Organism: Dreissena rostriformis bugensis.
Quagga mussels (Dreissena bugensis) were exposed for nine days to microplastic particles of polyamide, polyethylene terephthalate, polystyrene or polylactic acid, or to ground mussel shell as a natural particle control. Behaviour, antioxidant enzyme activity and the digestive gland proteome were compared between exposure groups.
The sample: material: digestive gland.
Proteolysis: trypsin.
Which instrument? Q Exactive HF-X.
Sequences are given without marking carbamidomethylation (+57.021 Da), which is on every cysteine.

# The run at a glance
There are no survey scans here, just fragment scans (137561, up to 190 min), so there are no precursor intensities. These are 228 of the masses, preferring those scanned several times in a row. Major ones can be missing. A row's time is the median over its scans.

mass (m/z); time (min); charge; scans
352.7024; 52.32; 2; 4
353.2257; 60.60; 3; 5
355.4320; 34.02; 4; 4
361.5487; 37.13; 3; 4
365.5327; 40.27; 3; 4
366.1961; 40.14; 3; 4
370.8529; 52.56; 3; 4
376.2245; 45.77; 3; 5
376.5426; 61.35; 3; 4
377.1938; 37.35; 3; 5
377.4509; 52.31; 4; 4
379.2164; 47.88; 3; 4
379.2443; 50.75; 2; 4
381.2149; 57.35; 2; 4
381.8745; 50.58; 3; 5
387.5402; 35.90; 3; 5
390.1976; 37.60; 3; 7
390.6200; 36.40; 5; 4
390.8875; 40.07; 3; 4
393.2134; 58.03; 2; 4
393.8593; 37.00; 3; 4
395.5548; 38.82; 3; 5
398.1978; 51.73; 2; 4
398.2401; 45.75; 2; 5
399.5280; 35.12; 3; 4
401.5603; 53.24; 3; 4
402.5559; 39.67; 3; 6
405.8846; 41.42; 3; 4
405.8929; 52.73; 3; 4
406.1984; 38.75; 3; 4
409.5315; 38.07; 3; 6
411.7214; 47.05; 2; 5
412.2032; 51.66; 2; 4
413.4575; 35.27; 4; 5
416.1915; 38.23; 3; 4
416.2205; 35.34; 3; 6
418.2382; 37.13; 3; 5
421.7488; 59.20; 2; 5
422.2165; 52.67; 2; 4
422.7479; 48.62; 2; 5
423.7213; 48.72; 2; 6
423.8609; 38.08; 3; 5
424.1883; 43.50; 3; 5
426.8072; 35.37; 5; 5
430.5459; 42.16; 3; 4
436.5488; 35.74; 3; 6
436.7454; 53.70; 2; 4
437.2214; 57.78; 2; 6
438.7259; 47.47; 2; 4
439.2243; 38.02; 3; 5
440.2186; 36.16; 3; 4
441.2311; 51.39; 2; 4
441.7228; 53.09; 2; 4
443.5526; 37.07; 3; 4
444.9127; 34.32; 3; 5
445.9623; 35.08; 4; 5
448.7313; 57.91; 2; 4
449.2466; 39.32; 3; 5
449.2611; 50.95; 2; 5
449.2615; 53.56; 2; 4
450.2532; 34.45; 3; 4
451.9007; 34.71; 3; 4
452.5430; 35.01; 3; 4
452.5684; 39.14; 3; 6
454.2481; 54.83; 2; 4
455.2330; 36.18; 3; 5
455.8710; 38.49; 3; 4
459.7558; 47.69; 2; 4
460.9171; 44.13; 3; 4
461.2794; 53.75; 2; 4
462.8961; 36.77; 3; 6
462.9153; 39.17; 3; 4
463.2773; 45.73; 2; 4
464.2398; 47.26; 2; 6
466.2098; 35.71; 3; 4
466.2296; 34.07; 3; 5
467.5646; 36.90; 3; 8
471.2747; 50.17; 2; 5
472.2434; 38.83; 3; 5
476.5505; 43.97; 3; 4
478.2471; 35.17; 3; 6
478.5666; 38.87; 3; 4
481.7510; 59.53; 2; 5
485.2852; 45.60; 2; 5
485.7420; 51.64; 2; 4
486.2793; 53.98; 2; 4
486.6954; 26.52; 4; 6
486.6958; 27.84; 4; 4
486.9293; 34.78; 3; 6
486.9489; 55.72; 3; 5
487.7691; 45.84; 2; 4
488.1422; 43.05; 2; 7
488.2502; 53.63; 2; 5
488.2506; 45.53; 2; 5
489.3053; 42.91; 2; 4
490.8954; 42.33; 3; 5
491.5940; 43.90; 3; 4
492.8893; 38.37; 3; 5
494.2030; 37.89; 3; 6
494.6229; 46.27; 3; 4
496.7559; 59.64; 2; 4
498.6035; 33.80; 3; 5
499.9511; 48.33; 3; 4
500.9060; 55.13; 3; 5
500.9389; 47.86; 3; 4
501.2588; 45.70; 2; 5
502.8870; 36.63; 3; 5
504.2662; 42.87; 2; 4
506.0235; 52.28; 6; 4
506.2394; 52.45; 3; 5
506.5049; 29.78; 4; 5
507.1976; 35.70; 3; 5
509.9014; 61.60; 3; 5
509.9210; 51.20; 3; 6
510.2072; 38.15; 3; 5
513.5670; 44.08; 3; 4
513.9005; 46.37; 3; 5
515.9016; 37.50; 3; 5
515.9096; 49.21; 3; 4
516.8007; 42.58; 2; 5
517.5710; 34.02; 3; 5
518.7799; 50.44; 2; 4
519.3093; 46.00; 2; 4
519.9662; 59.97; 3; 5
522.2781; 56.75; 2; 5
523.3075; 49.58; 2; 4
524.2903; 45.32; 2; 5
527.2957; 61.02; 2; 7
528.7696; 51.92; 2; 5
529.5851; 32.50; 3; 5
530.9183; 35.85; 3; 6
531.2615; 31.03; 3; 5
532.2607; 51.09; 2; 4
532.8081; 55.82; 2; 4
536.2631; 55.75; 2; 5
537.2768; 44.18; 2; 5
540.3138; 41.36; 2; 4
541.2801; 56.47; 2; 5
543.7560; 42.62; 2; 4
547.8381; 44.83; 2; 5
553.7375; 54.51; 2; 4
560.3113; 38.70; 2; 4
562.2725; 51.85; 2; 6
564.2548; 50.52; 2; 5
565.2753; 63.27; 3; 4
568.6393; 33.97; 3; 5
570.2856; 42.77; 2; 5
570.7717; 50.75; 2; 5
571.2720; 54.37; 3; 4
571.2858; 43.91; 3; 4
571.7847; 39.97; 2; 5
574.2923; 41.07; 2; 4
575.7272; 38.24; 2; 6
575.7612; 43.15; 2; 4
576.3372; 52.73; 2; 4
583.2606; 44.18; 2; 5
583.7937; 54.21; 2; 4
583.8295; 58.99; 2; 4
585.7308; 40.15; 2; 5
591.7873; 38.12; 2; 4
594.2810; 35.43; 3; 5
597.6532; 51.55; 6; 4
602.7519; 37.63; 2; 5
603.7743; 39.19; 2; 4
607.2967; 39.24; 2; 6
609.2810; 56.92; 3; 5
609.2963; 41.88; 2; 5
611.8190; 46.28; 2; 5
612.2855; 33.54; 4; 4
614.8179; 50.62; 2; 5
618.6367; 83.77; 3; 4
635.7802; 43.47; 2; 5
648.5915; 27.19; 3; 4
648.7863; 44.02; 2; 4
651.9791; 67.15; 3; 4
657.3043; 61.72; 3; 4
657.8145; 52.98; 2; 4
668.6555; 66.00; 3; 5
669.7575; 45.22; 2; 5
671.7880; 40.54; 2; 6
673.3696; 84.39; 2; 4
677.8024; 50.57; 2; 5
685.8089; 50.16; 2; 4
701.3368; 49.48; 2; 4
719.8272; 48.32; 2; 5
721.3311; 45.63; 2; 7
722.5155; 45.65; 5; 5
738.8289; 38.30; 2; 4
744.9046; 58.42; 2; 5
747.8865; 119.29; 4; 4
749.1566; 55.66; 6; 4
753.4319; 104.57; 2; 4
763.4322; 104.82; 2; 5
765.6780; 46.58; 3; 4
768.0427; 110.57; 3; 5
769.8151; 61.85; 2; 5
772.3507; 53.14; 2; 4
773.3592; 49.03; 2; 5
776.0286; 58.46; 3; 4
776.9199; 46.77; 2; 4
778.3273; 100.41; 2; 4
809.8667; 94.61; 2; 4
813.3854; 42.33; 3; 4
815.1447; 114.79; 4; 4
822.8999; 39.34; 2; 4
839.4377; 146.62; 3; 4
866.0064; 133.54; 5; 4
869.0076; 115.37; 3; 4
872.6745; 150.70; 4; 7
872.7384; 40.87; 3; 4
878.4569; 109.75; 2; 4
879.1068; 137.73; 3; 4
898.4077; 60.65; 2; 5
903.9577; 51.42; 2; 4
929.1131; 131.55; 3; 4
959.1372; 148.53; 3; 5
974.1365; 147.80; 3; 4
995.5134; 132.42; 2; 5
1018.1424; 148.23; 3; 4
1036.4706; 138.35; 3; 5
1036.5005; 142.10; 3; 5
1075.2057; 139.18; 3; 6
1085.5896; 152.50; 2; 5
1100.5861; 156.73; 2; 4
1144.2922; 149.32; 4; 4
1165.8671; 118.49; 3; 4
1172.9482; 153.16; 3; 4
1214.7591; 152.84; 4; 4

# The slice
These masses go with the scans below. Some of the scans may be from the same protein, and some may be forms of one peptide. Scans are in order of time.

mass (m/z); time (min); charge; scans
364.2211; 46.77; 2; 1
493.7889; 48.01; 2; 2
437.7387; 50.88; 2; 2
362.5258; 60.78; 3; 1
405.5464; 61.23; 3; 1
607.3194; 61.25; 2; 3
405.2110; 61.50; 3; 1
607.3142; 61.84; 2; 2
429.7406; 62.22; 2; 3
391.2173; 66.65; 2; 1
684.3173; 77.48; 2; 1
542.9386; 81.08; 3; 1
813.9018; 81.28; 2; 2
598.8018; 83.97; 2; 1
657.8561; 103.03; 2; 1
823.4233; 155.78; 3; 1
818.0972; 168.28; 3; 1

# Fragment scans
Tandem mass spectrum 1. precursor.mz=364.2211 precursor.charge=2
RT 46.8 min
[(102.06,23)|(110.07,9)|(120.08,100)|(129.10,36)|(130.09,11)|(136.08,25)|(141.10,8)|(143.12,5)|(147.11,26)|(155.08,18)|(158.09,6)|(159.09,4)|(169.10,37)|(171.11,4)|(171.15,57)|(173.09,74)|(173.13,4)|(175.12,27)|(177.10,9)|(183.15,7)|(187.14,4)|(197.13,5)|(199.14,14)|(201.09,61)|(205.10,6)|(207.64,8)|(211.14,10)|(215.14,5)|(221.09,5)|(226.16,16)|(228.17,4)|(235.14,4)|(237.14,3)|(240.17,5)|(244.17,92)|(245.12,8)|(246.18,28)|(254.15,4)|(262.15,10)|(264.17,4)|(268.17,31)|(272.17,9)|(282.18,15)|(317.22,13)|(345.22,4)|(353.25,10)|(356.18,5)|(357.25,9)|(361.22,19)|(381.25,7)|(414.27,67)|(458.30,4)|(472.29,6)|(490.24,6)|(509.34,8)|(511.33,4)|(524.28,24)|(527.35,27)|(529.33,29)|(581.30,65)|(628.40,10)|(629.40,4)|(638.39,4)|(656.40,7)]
Sequences that fit:
1) AEIPAVK: firm
Fragment ions:
imm(E)	102.06
y1-H2O	129.10
y1-NH3	130.09
y1	147.11
a2	173.09
b2	201.09
y4²⁺	207.64
y2-H2O	228.17
y2	246.18
int PAV	268.17
int IPA	282.18
y3	317.22
int IPAV	381.25
y4	414.27
y5	527.35
y6-H2O	638.39
y6	656.40

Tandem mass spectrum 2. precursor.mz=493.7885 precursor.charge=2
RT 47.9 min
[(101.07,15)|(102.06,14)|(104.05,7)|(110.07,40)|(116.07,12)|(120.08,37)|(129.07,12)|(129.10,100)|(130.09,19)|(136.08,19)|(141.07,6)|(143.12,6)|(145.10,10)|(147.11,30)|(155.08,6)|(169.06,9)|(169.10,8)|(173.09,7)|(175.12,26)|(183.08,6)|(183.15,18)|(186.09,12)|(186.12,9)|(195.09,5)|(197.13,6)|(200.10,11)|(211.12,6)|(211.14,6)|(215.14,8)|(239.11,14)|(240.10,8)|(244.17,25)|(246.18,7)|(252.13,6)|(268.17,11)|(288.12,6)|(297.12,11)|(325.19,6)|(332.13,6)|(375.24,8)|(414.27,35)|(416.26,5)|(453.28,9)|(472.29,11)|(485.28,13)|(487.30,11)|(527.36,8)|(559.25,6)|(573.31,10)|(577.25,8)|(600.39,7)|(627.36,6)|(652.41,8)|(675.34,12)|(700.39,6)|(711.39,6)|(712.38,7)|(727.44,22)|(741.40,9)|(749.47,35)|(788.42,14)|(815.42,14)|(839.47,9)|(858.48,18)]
Against scan 1, this peptide measures about 259.13 Da heavier. Shared peaks include scan 1's y1, y2, y4 and y5.
Sequences that fit:
1) KMAEIPAVK: firm
Fragment ions:
imm(E)	102.06
imm(M)	104.05
y1-H2O	129.10
y1-NH3	130.09
y1	147.11
y2	246.18
int PAV	268.17
int MAE	332.13
y4	414.27
y5	527.36
b5	573.31
y7	727.44
b7	741.40
y8	858.48

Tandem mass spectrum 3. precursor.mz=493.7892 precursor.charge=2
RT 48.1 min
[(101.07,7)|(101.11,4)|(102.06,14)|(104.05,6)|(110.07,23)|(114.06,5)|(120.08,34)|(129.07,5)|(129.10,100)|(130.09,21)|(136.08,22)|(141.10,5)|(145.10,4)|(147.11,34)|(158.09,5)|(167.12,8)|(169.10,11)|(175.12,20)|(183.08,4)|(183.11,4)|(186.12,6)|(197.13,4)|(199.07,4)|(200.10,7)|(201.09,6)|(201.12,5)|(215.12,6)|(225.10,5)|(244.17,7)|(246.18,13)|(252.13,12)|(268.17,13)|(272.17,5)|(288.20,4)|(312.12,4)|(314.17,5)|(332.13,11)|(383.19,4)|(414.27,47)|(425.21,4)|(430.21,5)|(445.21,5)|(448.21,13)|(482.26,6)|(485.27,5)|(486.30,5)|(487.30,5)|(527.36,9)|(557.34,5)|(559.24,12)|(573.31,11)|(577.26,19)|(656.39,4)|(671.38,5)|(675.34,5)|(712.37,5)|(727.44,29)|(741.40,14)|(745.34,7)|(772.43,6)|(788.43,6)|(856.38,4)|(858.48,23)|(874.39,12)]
The same precursor as scan 2 and at about the same time. Shared peaks include that scan's b5, b7, y1, y2, y4, y5, y7 and y8.
Sequences that fit:
1) KMAEIPAVK: firm
Fragment ions:
a1	101.11
imm(E)	102.06
imm(M)	104.05
y1-H2O	129.10
y1-NH3	130.09
y1	147.11
y2	246.18
int PAV	268.17
int AEI	314.17
int MAE	332.13
y4	414.27
int MAEI	445.21
precursor-NH3²⁺	485.27
y5	527.36
b5	573.31
y6	656.39
y7	727.44
b7	741.40
y8	858.48

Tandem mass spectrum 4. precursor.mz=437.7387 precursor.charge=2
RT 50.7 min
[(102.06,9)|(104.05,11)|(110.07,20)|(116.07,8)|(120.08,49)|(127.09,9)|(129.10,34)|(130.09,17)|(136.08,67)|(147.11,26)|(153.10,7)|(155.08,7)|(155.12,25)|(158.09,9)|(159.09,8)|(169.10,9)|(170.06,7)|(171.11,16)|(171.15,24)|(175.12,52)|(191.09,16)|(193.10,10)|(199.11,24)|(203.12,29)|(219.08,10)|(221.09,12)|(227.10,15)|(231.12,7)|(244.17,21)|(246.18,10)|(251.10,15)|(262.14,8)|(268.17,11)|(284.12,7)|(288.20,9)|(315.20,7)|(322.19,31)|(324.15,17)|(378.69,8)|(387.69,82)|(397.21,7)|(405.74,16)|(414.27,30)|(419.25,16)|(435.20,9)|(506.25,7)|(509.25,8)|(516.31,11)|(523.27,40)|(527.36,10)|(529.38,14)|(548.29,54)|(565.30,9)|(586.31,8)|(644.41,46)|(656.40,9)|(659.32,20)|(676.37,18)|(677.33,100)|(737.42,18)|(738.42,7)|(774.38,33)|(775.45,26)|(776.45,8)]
Compared with scan 2, the neutral mass is about 112.10 Da lighter. Recurring here: that scan's y1, y2, y4 and y5.
Sequences that fit:
1) M[Oxidation]AEIPAVK: fair
2) MSEIVAPK: speculative
Another sequence also explains some of the peaks.
Fragment ions (top candidate):
imm(E)	102.06
imm(M)	104.05
y1-H2O	129.10
y1-NH3	130.09
y1	147.11
b2-CH4SO	155.08
a2	191.09
b2	219.08
y2	246.18
b3-CH4SO	284.12
b4-CH4SO	397.21
precursor-CH4SO²⁺	405.74
y4	414.27
y5	527.36
b6-CH4SO	565.30
y6	656.40

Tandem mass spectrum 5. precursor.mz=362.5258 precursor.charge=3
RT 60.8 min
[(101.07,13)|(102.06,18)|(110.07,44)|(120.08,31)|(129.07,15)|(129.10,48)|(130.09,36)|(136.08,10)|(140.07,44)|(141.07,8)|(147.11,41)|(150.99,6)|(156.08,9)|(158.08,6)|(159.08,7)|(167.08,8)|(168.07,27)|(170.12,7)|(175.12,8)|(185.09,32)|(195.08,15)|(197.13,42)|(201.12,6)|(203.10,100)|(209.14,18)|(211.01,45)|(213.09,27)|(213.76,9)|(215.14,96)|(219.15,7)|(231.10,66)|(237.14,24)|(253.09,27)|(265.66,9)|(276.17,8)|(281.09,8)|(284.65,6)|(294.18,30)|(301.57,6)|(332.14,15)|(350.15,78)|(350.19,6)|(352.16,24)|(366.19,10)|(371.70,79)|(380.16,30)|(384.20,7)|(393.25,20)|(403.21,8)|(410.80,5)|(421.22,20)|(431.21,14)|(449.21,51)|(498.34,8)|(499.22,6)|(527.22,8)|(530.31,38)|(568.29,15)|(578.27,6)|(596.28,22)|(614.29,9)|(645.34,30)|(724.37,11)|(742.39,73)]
Sequences that fit:
1) TEIPDHVFK: firm
Fragment ions:
imm(E)	102.06
imm(H)	110.07
imm(F)	120.08
y1-H2O	129.10
y1-NH3	130.09
y1	147.11
y3²⁺	197.13
a2	203.10
int HV-CO	209.14
b2-H2O	213.09
b2	231.10
int HV	237.14
int DH	253.09
y4²⁺	265.66
y2-H2O	276.17
y2	294.18
int PDH	350.15
int DHV	352.16
y6²⁺	371.70
int HVF	384.20
y3	393.25
int PDHV	449.21
y4	530.31
int PDHVF	596.28
y5	645.34
y6-H2O	724.37
y6	742.39

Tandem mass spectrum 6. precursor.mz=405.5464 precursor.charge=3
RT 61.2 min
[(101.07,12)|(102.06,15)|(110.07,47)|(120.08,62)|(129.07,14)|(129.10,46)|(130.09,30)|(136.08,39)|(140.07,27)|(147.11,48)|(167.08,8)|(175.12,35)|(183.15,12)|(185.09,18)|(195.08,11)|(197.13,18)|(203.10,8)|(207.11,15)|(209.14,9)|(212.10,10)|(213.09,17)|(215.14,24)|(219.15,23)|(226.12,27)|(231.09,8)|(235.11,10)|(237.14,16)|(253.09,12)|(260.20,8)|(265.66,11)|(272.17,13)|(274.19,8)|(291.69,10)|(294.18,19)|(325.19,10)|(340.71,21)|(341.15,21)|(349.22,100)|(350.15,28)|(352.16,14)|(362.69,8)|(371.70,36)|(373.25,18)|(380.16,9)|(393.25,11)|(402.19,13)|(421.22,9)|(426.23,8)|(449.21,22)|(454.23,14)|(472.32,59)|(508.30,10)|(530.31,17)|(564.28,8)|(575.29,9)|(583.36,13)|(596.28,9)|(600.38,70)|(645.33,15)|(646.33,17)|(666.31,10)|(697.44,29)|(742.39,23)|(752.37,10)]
Sequences that fit:
1) QTEIPDHVFK picked at isotope +1: firm
Fragment ions:
a1	101.07
imm(E)	102.06
imm(H)	110.07
imm(F)	120.08
y1-H2O	129.10
y1-NH3	130.09
y1	147.11
y3²⁺	197.13
b2-H2O	212.10
b2-NH3	213.09
y4²⁺	265.66
y2	294.18
b3-H2O	341.15
int PDH	350.15
int DHV	352.16
y6-H2O²⁺	362.69
y6²⁺	371.70
y3	393.25
b7-H2O²⁺	402.19
int PDHV	449.21
b4-H2O	454.23
y4	530.31
int PDHVF	596.28
y5	645.33
y5 isotope	646.33
b6-H2O	666.31
y6	742.39

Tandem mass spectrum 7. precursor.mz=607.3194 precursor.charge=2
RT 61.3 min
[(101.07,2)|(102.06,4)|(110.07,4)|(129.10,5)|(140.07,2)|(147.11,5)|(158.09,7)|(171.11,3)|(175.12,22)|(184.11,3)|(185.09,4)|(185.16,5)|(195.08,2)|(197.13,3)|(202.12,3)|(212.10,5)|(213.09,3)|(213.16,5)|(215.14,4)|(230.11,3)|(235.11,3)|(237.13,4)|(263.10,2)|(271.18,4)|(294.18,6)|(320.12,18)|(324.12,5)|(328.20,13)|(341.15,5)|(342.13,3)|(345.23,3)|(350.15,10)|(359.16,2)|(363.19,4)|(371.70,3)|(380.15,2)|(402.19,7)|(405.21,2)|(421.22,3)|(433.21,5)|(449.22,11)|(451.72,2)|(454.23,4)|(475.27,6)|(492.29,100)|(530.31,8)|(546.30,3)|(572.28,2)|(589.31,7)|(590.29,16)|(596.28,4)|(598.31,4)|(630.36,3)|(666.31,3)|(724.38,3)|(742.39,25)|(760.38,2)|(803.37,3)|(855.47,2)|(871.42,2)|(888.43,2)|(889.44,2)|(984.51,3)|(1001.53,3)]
Relative to scan 5, this peptide measures about 128.07 Da heavier. Shared peaks include that scan's y1, y2, y4, y6 and y6²⁺. Shifted by that mass: scan 5's b2 to 359.16 (b3 here).
Sequences that fit:
1) QTEIPDHVFK: good
Fragment ions:
a1	101.07
imm(E)	102.06
imm(H)	110.07
y1-H2O	129.10
y1	147.11
a2	202.12
b2-H2O	212.10
b2-NH3	213.09
b2	230.11
y2	294.18
b3-H2O	341.15
b3-NH3	342.13
int PDH	350.15
b3	359.16
y6²⁺	371.70
b7-H2O²⁺	402.19
int PDHV	449.22
b8-H2O²⁺	451.72
b4-H2O	454.23
y4	530.31
int PDHVF	596.28
precursor-H2O²⁺	598.31
b6-H2O	666.31
y6-H2O	724.38
y6	742.39
b7-H2O	803.37
y7	855.47
y8	984.51

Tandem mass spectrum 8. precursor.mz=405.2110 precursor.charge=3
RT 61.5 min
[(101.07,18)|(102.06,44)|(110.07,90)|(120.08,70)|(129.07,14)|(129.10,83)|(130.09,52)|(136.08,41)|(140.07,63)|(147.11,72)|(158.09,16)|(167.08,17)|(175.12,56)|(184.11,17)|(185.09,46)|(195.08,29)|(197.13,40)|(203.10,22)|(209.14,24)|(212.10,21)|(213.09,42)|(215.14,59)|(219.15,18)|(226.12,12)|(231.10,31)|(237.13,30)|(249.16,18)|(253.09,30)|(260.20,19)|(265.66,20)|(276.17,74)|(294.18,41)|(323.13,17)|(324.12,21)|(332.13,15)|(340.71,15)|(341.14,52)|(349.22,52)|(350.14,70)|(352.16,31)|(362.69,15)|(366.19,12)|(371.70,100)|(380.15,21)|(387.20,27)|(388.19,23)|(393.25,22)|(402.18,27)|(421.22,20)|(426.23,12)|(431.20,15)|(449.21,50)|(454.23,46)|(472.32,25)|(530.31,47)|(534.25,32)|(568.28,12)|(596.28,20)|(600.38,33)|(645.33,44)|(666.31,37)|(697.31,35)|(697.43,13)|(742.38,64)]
Same neutral mass as scan 7, at another charge and at about the same time. Shared peaks include scan 7's y1, y2, y4, y6 and y6²⁺.
Sequences that fit:
1) QTEIPDHVFK: firm
Fragment ions:
a1	101.07
imm(E)	102.06
imm(H)	110.07
imm(F)	120.08
y1-H2O	129.10
y1-NH3	130.09
y1	147.11
y3²⁺	197.13
int TE-CO	203.10
int HV-CO	209.14
b2-H2O	212.10
b2-NH3	213.09
int TE	231.10
int HV	237.13
int DH	253.09
y4²⁺	265.66
y2	294.18
b3-H2O	341.14
int PDH	350.14
int DHV	352.16
y6-H2O²⁺	362.69
y6²⁺	371.70
y3	393.25
b7-H2O²⁺	402.18
int PDHV	449.21
b4-H2O	454.23
y4	530.31
int PDHVF	596.28
y5	645.33
b6-H2O	666.31
y6	742.38

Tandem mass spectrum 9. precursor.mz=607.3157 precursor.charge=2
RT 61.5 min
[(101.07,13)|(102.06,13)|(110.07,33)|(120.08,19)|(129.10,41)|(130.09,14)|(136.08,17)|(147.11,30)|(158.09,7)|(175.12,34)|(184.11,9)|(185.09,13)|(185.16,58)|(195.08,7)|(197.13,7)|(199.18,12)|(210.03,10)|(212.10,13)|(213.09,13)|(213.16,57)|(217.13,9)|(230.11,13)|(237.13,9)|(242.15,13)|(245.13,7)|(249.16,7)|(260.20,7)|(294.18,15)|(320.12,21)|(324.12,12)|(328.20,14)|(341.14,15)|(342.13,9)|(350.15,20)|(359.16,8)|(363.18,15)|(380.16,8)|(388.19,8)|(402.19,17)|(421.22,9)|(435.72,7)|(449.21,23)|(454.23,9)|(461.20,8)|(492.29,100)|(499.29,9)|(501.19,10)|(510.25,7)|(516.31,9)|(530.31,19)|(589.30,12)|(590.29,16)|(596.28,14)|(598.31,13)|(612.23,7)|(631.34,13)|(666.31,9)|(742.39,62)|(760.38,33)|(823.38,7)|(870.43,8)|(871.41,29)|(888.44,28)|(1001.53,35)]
Same neutral mass as scan 8, in a different charge state and at about the same time. Shared peaks include scan 8's y1, y2, y4 and y6.
Sequences that fit:
1) QTEIPDHVFK: firm
Fragment ions:
a1	101.07
imm(E)	102.06
imm(H)	110.07
imm(F)	120.08
y1-H2O	129.10
y1-NH3	130.09
y1	147.11
b2-H2O	212.10
b2-NH3	213.09
b2	230.11
y2	294.18
b3-H2O	341.14
b3-NH3	342.13
int PDH	350.15
b3	359.16
y6-NH3²⁺	363.18
b7-H2O²⁺	402.19
int PDHV	449.21
b4-H2O	454.23
y4	530.31
int PDHVF	596.28
precursor-H2O²⁺	598.31
b6-H2O	666.31
y6	742.39

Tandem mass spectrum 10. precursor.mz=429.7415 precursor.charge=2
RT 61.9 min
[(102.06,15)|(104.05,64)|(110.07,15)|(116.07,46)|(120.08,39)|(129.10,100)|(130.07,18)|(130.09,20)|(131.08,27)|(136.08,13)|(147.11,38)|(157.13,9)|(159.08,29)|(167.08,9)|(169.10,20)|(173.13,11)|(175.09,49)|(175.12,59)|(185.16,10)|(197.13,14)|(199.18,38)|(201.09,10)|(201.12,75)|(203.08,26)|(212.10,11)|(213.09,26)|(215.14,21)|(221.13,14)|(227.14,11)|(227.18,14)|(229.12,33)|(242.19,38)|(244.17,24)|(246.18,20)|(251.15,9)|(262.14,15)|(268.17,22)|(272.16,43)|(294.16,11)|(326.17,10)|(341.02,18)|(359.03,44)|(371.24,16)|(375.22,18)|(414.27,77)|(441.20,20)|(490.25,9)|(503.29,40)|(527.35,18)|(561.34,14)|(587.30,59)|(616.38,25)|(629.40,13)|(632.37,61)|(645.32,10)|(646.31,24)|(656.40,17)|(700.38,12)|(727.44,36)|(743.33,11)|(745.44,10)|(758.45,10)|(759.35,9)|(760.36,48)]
Compared with scan 2, this peptide measures about 128.09 Da lighter. Shared peaks include scan 2's y1, y2, y4, y5 and y7.
Sequences that fit:
1) MAEIPAVK: firm
Fragment ions:
imm(E)	102.06
imm(M)	104.05
y1-H2O	129.10
y1-NH3	130.09
y1	147.11
a2	175.09
b2	203.08
y2	246.18
int PAV	268.17
y4	414.27
y5	527.35
y6	656.40
y7	727.44

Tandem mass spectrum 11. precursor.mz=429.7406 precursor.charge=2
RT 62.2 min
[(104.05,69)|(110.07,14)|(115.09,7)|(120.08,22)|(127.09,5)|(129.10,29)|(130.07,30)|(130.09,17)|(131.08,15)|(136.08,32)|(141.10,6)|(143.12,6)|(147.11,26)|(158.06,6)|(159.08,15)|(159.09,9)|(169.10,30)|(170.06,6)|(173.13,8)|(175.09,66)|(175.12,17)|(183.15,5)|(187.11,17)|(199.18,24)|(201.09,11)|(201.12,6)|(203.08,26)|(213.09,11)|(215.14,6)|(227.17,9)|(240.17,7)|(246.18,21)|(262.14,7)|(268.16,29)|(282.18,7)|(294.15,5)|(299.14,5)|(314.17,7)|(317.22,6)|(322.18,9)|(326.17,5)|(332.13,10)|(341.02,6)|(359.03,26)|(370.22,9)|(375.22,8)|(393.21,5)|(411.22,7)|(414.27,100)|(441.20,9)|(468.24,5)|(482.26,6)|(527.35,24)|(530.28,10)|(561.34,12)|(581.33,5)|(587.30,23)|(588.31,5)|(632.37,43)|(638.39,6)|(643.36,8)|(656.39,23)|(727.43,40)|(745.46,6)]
Same precursor as scan 10 and at about the same time. The peaks in common include scan 10's b2, y1, y2, y4, y5, y6 and y7.
Sequences that fit:
1) MAEIPAVK: firm
Fragment ions:
imm(M)	104.05
y1-H2O	129.10
y1-NH3	130.09
int PA-CO	141.10
y1	147.11
int PA	169.10
a2	175.09
int AE	201.09
b2	203.08
y2	246.18
int PAV	268.16
int IPA	282.18
int AEI	314.17
y3	317.22
b3	332.13
int AEIP	411.22
y4	414.27
y5	527.35
y6-H2O	638.39
y6	656.39
y7	727.43

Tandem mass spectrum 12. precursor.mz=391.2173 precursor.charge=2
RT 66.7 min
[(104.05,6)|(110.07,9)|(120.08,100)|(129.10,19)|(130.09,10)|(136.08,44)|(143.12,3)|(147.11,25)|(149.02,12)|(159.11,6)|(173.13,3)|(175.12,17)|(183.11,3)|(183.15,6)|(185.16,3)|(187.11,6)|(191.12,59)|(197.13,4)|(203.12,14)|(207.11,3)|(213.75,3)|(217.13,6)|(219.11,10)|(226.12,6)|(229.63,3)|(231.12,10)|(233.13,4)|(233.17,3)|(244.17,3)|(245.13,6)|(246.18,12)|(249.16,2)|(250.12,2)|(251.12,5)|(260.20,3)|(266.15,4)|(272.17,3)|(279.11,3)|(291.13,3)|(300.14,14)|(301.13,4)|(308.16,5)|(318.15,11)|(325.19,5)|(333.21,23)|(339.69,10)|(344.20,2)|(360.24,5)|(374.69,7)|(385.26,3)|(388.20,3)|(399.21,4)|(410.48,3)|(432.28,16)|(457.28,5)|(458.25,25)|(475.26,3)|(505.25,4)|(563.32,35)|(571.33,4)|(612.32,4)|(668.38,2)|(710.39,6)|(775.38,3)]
Sequences that fit:
1) AFMVSVK: firm
Fragment ions:
imm(M)	104.05
imm(F)	120.08
y1-H2O	129.10
y1-NH3	130.09
y1	147.11
int VS-CO	159.11
int VS	187.11
a2	191.12
int MV-CO	203.12
b2	219.11
int MV	231.12
y2	246.18
int FM-CO	251.12
int FM	279.11
int MVS-H2O	300.14
int MVS	318.15
y3	333.21
y4	432.28
y5	563.32
y6	710.39

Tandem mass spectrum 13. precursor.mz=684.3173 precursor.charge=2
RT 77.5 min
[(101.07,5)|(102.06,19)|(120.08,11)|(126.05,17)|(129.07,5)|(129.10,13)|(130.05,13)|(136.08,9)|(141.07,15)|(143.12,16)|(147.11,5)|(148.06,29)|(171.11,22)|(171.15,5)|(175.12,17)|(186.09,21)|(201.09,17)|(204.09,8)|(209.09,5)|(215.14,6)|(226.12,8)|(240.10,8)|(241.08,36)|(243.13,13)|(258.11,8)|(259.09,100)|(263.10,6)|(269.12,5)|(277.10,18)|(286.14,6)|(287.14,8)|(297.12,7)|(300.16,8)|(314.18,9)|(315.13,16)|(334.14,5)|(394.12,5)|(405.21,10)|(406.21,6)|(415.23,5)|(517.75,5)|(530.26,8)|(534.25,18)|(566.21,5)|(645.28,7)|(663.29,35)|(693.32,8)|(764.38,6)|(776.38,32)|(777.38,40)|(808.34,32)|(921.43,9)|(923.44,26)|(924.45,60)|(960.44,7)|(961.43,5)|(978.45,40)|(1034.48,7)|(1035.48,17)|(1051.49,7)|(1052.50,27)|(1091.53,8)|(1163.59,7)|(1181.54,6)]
Sequences that fit:
1) NKATDYDIGLEE: firm
Fragment ions:
imm(E)	102.06
y1-H2O	130.05
imm(Y)	136.08
y1	148.06
b2-NH3	226.12
y2-H2O	259.09
y2	277.10
int DIG	286.14
int GLE	300.16
b3	314.18
int DYD	394.12
b4	415.23
b5	530.26
b6	693.32
b7	808.34
b8	921.43
b9-H2O	960.44
b9-NH3	961.43
b9	978.45
b10	1091.53

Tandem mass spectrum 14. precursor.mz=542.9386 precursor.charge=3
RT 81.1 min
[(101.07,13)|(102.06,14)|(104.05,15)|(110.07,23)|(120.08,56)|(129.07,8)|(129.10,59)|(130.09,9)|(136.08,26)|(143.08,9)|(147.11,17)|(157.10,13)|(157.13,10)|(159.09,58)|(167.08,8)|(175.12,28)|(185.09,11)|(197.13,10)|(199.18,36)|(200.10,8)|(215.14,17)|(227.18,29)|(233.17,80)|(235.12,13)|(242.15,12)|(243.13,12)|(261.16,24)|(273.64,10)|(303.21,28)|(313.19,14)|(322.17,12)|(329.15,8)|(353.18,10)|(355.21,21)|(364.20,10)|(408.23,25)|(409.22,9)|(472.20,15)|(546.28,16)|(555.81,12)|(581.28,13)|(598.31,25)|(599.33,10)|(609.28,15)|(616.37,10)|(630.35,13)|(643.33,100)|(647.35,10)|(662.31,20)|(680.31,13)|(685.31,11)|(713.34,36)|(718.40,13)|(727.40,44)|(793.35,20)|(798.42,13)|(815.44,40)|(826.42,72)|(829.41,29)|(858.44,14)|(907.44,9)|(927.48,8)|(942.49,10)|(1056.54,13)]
Sequences that fit:
1) PSTADVNIWPHAYR: firm
Fragment ions:
imm(H)	110.07
imm(Y)	136.08
a2	157.10
imm(W)	159.09
b2-H2O	167.08
y1	175.12
b2	185.09
y4²⁺	273.64
y5²⁺	322.17
int DVN	329.15
y3	409.22
b5	472.20
y4	546.28
y5	643.33
y6	829.41
y7	942.49
y8	1056.54

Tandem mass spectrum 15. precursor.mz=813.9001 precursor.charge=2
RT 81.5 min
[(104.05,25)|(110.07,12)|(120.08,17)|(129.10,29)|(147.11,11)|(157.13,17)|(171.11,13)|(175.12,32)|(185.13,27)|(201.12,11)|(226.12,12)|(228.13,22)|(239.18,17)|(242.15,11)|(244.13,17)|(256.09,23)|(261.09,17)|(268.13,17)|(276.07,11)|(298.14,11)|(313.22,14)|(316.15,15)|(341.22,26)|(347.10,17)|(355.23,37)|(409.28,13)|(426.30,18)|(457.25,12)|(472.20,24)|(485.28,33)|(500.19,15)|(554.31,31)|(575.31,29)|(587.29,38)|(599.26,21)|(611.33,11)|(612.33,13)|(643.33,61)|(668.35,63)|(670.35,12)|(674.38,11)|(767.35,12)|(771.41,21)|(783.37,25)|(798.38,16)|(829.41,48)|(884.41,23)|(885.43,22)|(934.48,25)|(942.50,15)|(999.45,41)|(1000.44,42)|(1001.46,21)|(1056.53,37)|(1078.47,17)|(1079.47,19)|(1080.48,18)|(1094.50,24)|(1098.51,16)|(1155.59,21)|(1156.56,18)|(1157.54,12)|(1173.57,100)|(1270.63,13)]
Same neutral mass as scan 14, at another charge and at about the same time. Shared peaks include scan 14's b5, y1, y5, y6, y7 and y8.
Sequences that fit:
1) PSTADVNIWPHAYR: firm
Fragment ions:
imm(H)	110.07
y1	175.12
b3-H2O	268.13
b5	472.20
y5	643.33
b8	798.38
y6	829.41
y7	942.50
y8	1056.53
y9	1155.59
y10	1270.63

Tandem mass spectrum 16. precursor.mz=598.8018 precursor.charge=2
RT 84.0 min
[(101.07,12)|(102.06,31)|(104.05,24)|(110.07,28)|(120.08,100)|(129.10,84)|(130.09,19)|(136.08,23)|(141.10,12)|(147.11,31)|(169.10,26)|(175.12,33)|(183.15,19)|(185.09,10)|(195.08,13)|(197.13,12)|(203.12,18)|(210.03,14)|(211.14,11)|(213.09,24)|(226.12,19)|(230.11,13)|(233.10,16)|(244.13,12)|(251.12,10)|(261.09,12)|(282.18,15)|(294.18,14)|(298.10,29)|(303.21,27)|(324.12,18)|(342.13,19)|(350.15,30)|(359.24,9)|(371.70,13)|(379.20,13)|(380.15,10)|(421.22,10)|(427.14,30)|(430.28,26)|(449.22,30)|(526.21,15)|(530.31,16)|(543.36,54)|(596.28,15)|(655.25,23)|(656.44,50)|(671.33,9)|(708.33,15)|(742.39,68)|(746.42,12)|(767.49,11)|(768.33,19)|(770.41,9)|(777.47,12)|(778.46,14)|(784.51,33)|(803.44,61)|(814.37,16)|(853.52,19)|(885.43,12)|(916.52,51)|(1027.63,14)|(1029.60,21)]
Against scan 8, the neutral mass is about 17.02 Da lighter. Shared peaks include that scan's y1, y2, y4, y6 and y6²⁺.
Sequences that fit:
1) [Gln->pyro-Glu]-QTEIPDHVFK: firm
Fragment ions:
imm(Q)	101.07
imm(E)	102.06
imm(H)	110.07
imm(F)	120.08
y1-H2O	129.10
y1-NH3	130.09
y1	147.11
a2	185.09
b2-H2O	195.08
b2	213.09
y2	294.18
b3-H2O	324.12
b3	342.13
int PDH	350.15
y6²⁺	371.70
int PDHV	449.22
y4	530.31
int PDHVF	596.28
y6	742.39
Probable co-eluting peptide: KEDQVAVDKQILAAIR (3+), giving y1 175.12, y3 359.24, y4 430.28, y5 543.36, y6 656.44, b6 671.33, y7 784.51, b8 885.43, y9 1027.63

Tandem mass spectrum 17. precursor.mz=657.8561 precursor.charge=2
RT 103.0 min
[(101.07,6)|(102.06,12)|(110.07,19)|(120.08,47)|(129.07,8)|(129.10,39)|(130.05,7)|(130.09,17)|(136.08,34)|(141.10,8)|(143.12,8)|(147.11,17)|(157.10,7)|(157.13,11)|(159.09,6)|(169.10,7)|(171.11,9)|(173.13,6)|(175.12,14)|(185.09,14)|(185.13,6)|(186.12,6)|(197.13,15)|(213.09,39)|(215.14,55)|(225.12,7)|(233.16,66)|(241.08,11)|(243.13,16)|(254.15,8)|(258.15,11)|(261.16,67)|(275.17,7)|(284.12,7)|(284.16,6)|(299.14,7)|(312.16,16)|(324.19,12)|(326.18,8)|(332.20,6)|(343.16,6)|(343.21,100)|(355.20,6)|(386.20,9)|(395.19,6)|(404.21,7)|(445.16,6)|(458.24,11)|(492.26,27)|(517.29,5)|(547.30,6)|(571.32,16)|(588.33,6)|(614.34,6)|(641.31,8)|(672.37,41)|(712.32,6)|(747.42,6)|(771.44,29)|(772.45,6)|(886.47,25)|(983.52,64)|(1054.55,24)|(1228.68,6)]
Sequences that fit:
1) LFAPDVTLDPAR: firm
Fragment ions:
imm(F)	120.08
int AP-CO	141.10
int AP	169.10
y1	175.12
int PD-CO	185.09
int TL-H2O	197.13
int PD	213.09
int TL	215.14
a2	233.16
b2	261.16
int APD	284.12
int PDV	312.16
y3-NH3	326.18
b3	332.20
y3	343.21
y4	458.24
y9²⁺	492.26
y5	571.32
int PDVTLD	641.31
y6	672.37
y7	771.44
y8	886.47
y9	983.52
y10	1054.55

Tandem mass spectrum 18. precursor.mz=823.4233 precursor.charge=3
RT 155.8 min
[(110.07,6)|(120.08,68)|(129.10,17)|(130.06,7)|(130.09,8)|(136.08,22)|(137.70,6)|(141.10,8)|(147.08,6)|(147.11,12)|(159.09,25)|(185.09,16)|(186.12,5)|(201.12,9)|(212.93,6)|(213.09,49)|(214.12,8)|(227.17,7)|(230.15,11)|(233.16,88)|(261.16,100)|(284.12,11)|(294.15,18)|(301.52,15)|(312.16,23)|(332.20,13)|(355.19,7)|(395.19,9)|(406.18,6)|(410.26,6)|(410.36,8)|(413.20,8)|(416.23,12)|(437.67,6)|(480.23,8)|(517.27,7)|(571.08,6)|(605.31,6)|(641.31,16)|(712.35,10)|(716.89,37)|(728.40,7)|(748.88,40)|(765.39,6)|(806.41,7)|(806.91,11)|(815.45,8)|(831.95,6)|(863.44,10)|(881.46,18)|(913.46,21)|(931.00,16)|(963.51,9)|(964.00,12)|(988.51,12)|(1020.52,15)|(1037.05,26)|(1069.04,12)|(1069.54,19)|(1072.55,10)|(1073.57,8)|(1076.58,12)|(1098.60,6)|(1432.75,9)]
Relative to scan 17, this peptide measures about 1153.55 Da heavier. Shared peaks include scan 17's b2 and b3. Moved by the same mass, divided by the ion's charge: scan 17's y9²⁺ to 1069.04 (y18²⁺ here).
Sequences that fit:
1) LFAPDVTLDPAR[Methyl]FPVFSTWM[Oxidation]K: fair
Fragment ions:
imm(F)	120.08
y1-H2O	129.10
y1-NH3	130.09
y1	147.11
imm(W)	159.09
int PD-CO	185.09
int VT	201.12
int PD	213.09
y2-CH4SO	230.15
a2	233.16
b2	261.16
int APD	284.12
y2	294.15
int PDV	312.16
b3	332.20
int PDVT	413.20
y3-CH4SO	416.23
y3	480.23
int PDVTLD	641.31
y12-CH4SO²⁺	716.89
y12²⁺	748.88
y13²⁺	806.41
y13²⁺ isotope	806.91
y15-CH4SO²⁺	881.46
y15²⁺	913.46
y17-CH4SO²⁺	988.51
y17²⁺	1020.52
y18-CH4SO²⁺	1037.05
y18²⁺	1069.04
b10	1069.54

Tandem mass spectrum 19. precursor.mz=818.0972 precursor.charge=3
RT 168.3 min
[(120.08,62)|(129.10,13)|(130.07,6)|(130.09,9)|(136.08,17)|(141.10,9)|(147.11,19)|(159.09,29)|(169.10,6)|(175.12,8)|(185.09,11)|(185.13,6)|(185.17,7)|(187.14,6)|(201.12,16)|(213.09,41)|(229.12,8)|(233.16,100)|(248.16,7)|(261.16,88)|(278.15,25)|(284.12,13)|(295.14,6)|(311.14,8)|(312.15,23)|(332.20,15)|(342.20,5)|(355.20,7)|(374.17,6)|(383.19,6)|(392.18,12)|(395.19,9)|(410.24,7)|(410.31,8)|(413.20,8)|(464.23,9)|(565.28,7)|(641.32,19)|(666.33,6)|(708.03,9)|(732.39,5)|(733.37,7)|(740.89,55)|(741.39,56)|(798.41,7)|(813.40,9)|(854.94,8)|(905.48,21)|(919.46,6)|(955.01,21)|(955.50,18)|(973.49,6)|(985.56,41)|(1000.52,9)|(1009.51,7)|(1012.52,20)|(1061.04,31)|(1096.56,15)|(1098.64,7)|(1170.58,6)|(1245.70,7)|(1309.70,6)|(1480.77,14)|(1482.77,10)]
Sequences that fit: unassigned

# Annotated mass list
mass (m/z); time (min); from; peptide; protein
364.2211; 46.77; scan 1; AEIPAVK; Glutathione S-transferase omega (A0A9D4E335)
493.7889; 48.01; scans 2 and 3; KMAEIPAVK; Glutathione S-transferase omega (A0A9D4E335)
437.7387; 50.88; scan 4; M[Oxidation]AEIPAVK (uncertain); Glutathione S-transferase omega (A0A9D4E335), if the peptide is right
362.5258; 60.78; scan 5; TEIPDHVFK; Glutathione S-transferase omega (A0A9D4E335)
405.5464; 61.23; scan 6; QTEIPDHVFK picked at isotope +1; Glutathione S-transferase omega (A0A9D4E335)
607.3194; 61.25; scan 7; QTEIPDHVFK; Glutathione S-transferase omega (A0A9D4E335)
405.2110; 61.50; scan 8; QTEIPDHVFK; Glutathione S-transferase omega (A0A9D4E335)
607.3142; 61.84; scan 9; QTEIPDHVFK; Glutathione S-transferase omega (A0A9D4E335)
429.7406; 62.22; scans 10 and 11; MAEIPAVK; Glutathione S-transferase omega (A0A9D4E335)
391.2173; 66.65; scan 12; AFMVSVK; Glutathione S-transferase omega (A0A9D4E335)
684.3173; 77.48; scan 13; NKATDYDIGLEE; Glutathione S-transferase omega (A0A9D4E335)
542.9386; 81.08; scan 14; PSTADVNIWPHAYR; Glutathione S-transferase omega (A0A9D4E335)
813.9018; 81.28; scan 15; PSTADVNIWPHAYR; Glutathione S-transferase omega (A0A9D4E335)
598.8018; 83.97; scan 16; [Gln->pyro-Glu]-QTEIPDHVFK; Glutathione S-transferase omega (A0A9D4E335)
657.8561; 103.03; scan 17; LFAPDVTLDPAR; Glutathione S-transferase omega (A0A9D4E335)
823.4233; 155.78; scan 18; LFAPDVTLDPAR[Methyl]FPVFSTWM[Oxidation]K (uncertain); Glutathione S-transferase omega (A0A9D4E335), if the peptide is right
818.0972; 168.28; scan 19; unknown; -

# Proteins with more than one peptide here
- Scans 1, 2, 3, 5, 6, 7, 8, 9, 10, 11, 12, 13, 14, 15, 16 and 17: 9 peptides of Glutathione S-transferase omega (DPMN_173257, A0A9D4E335, Dreissena polymorpha). These scans cover residues 166-179, 186-197 and 207-244 of its 244 residues. Scans 4 and 18 may belong here too.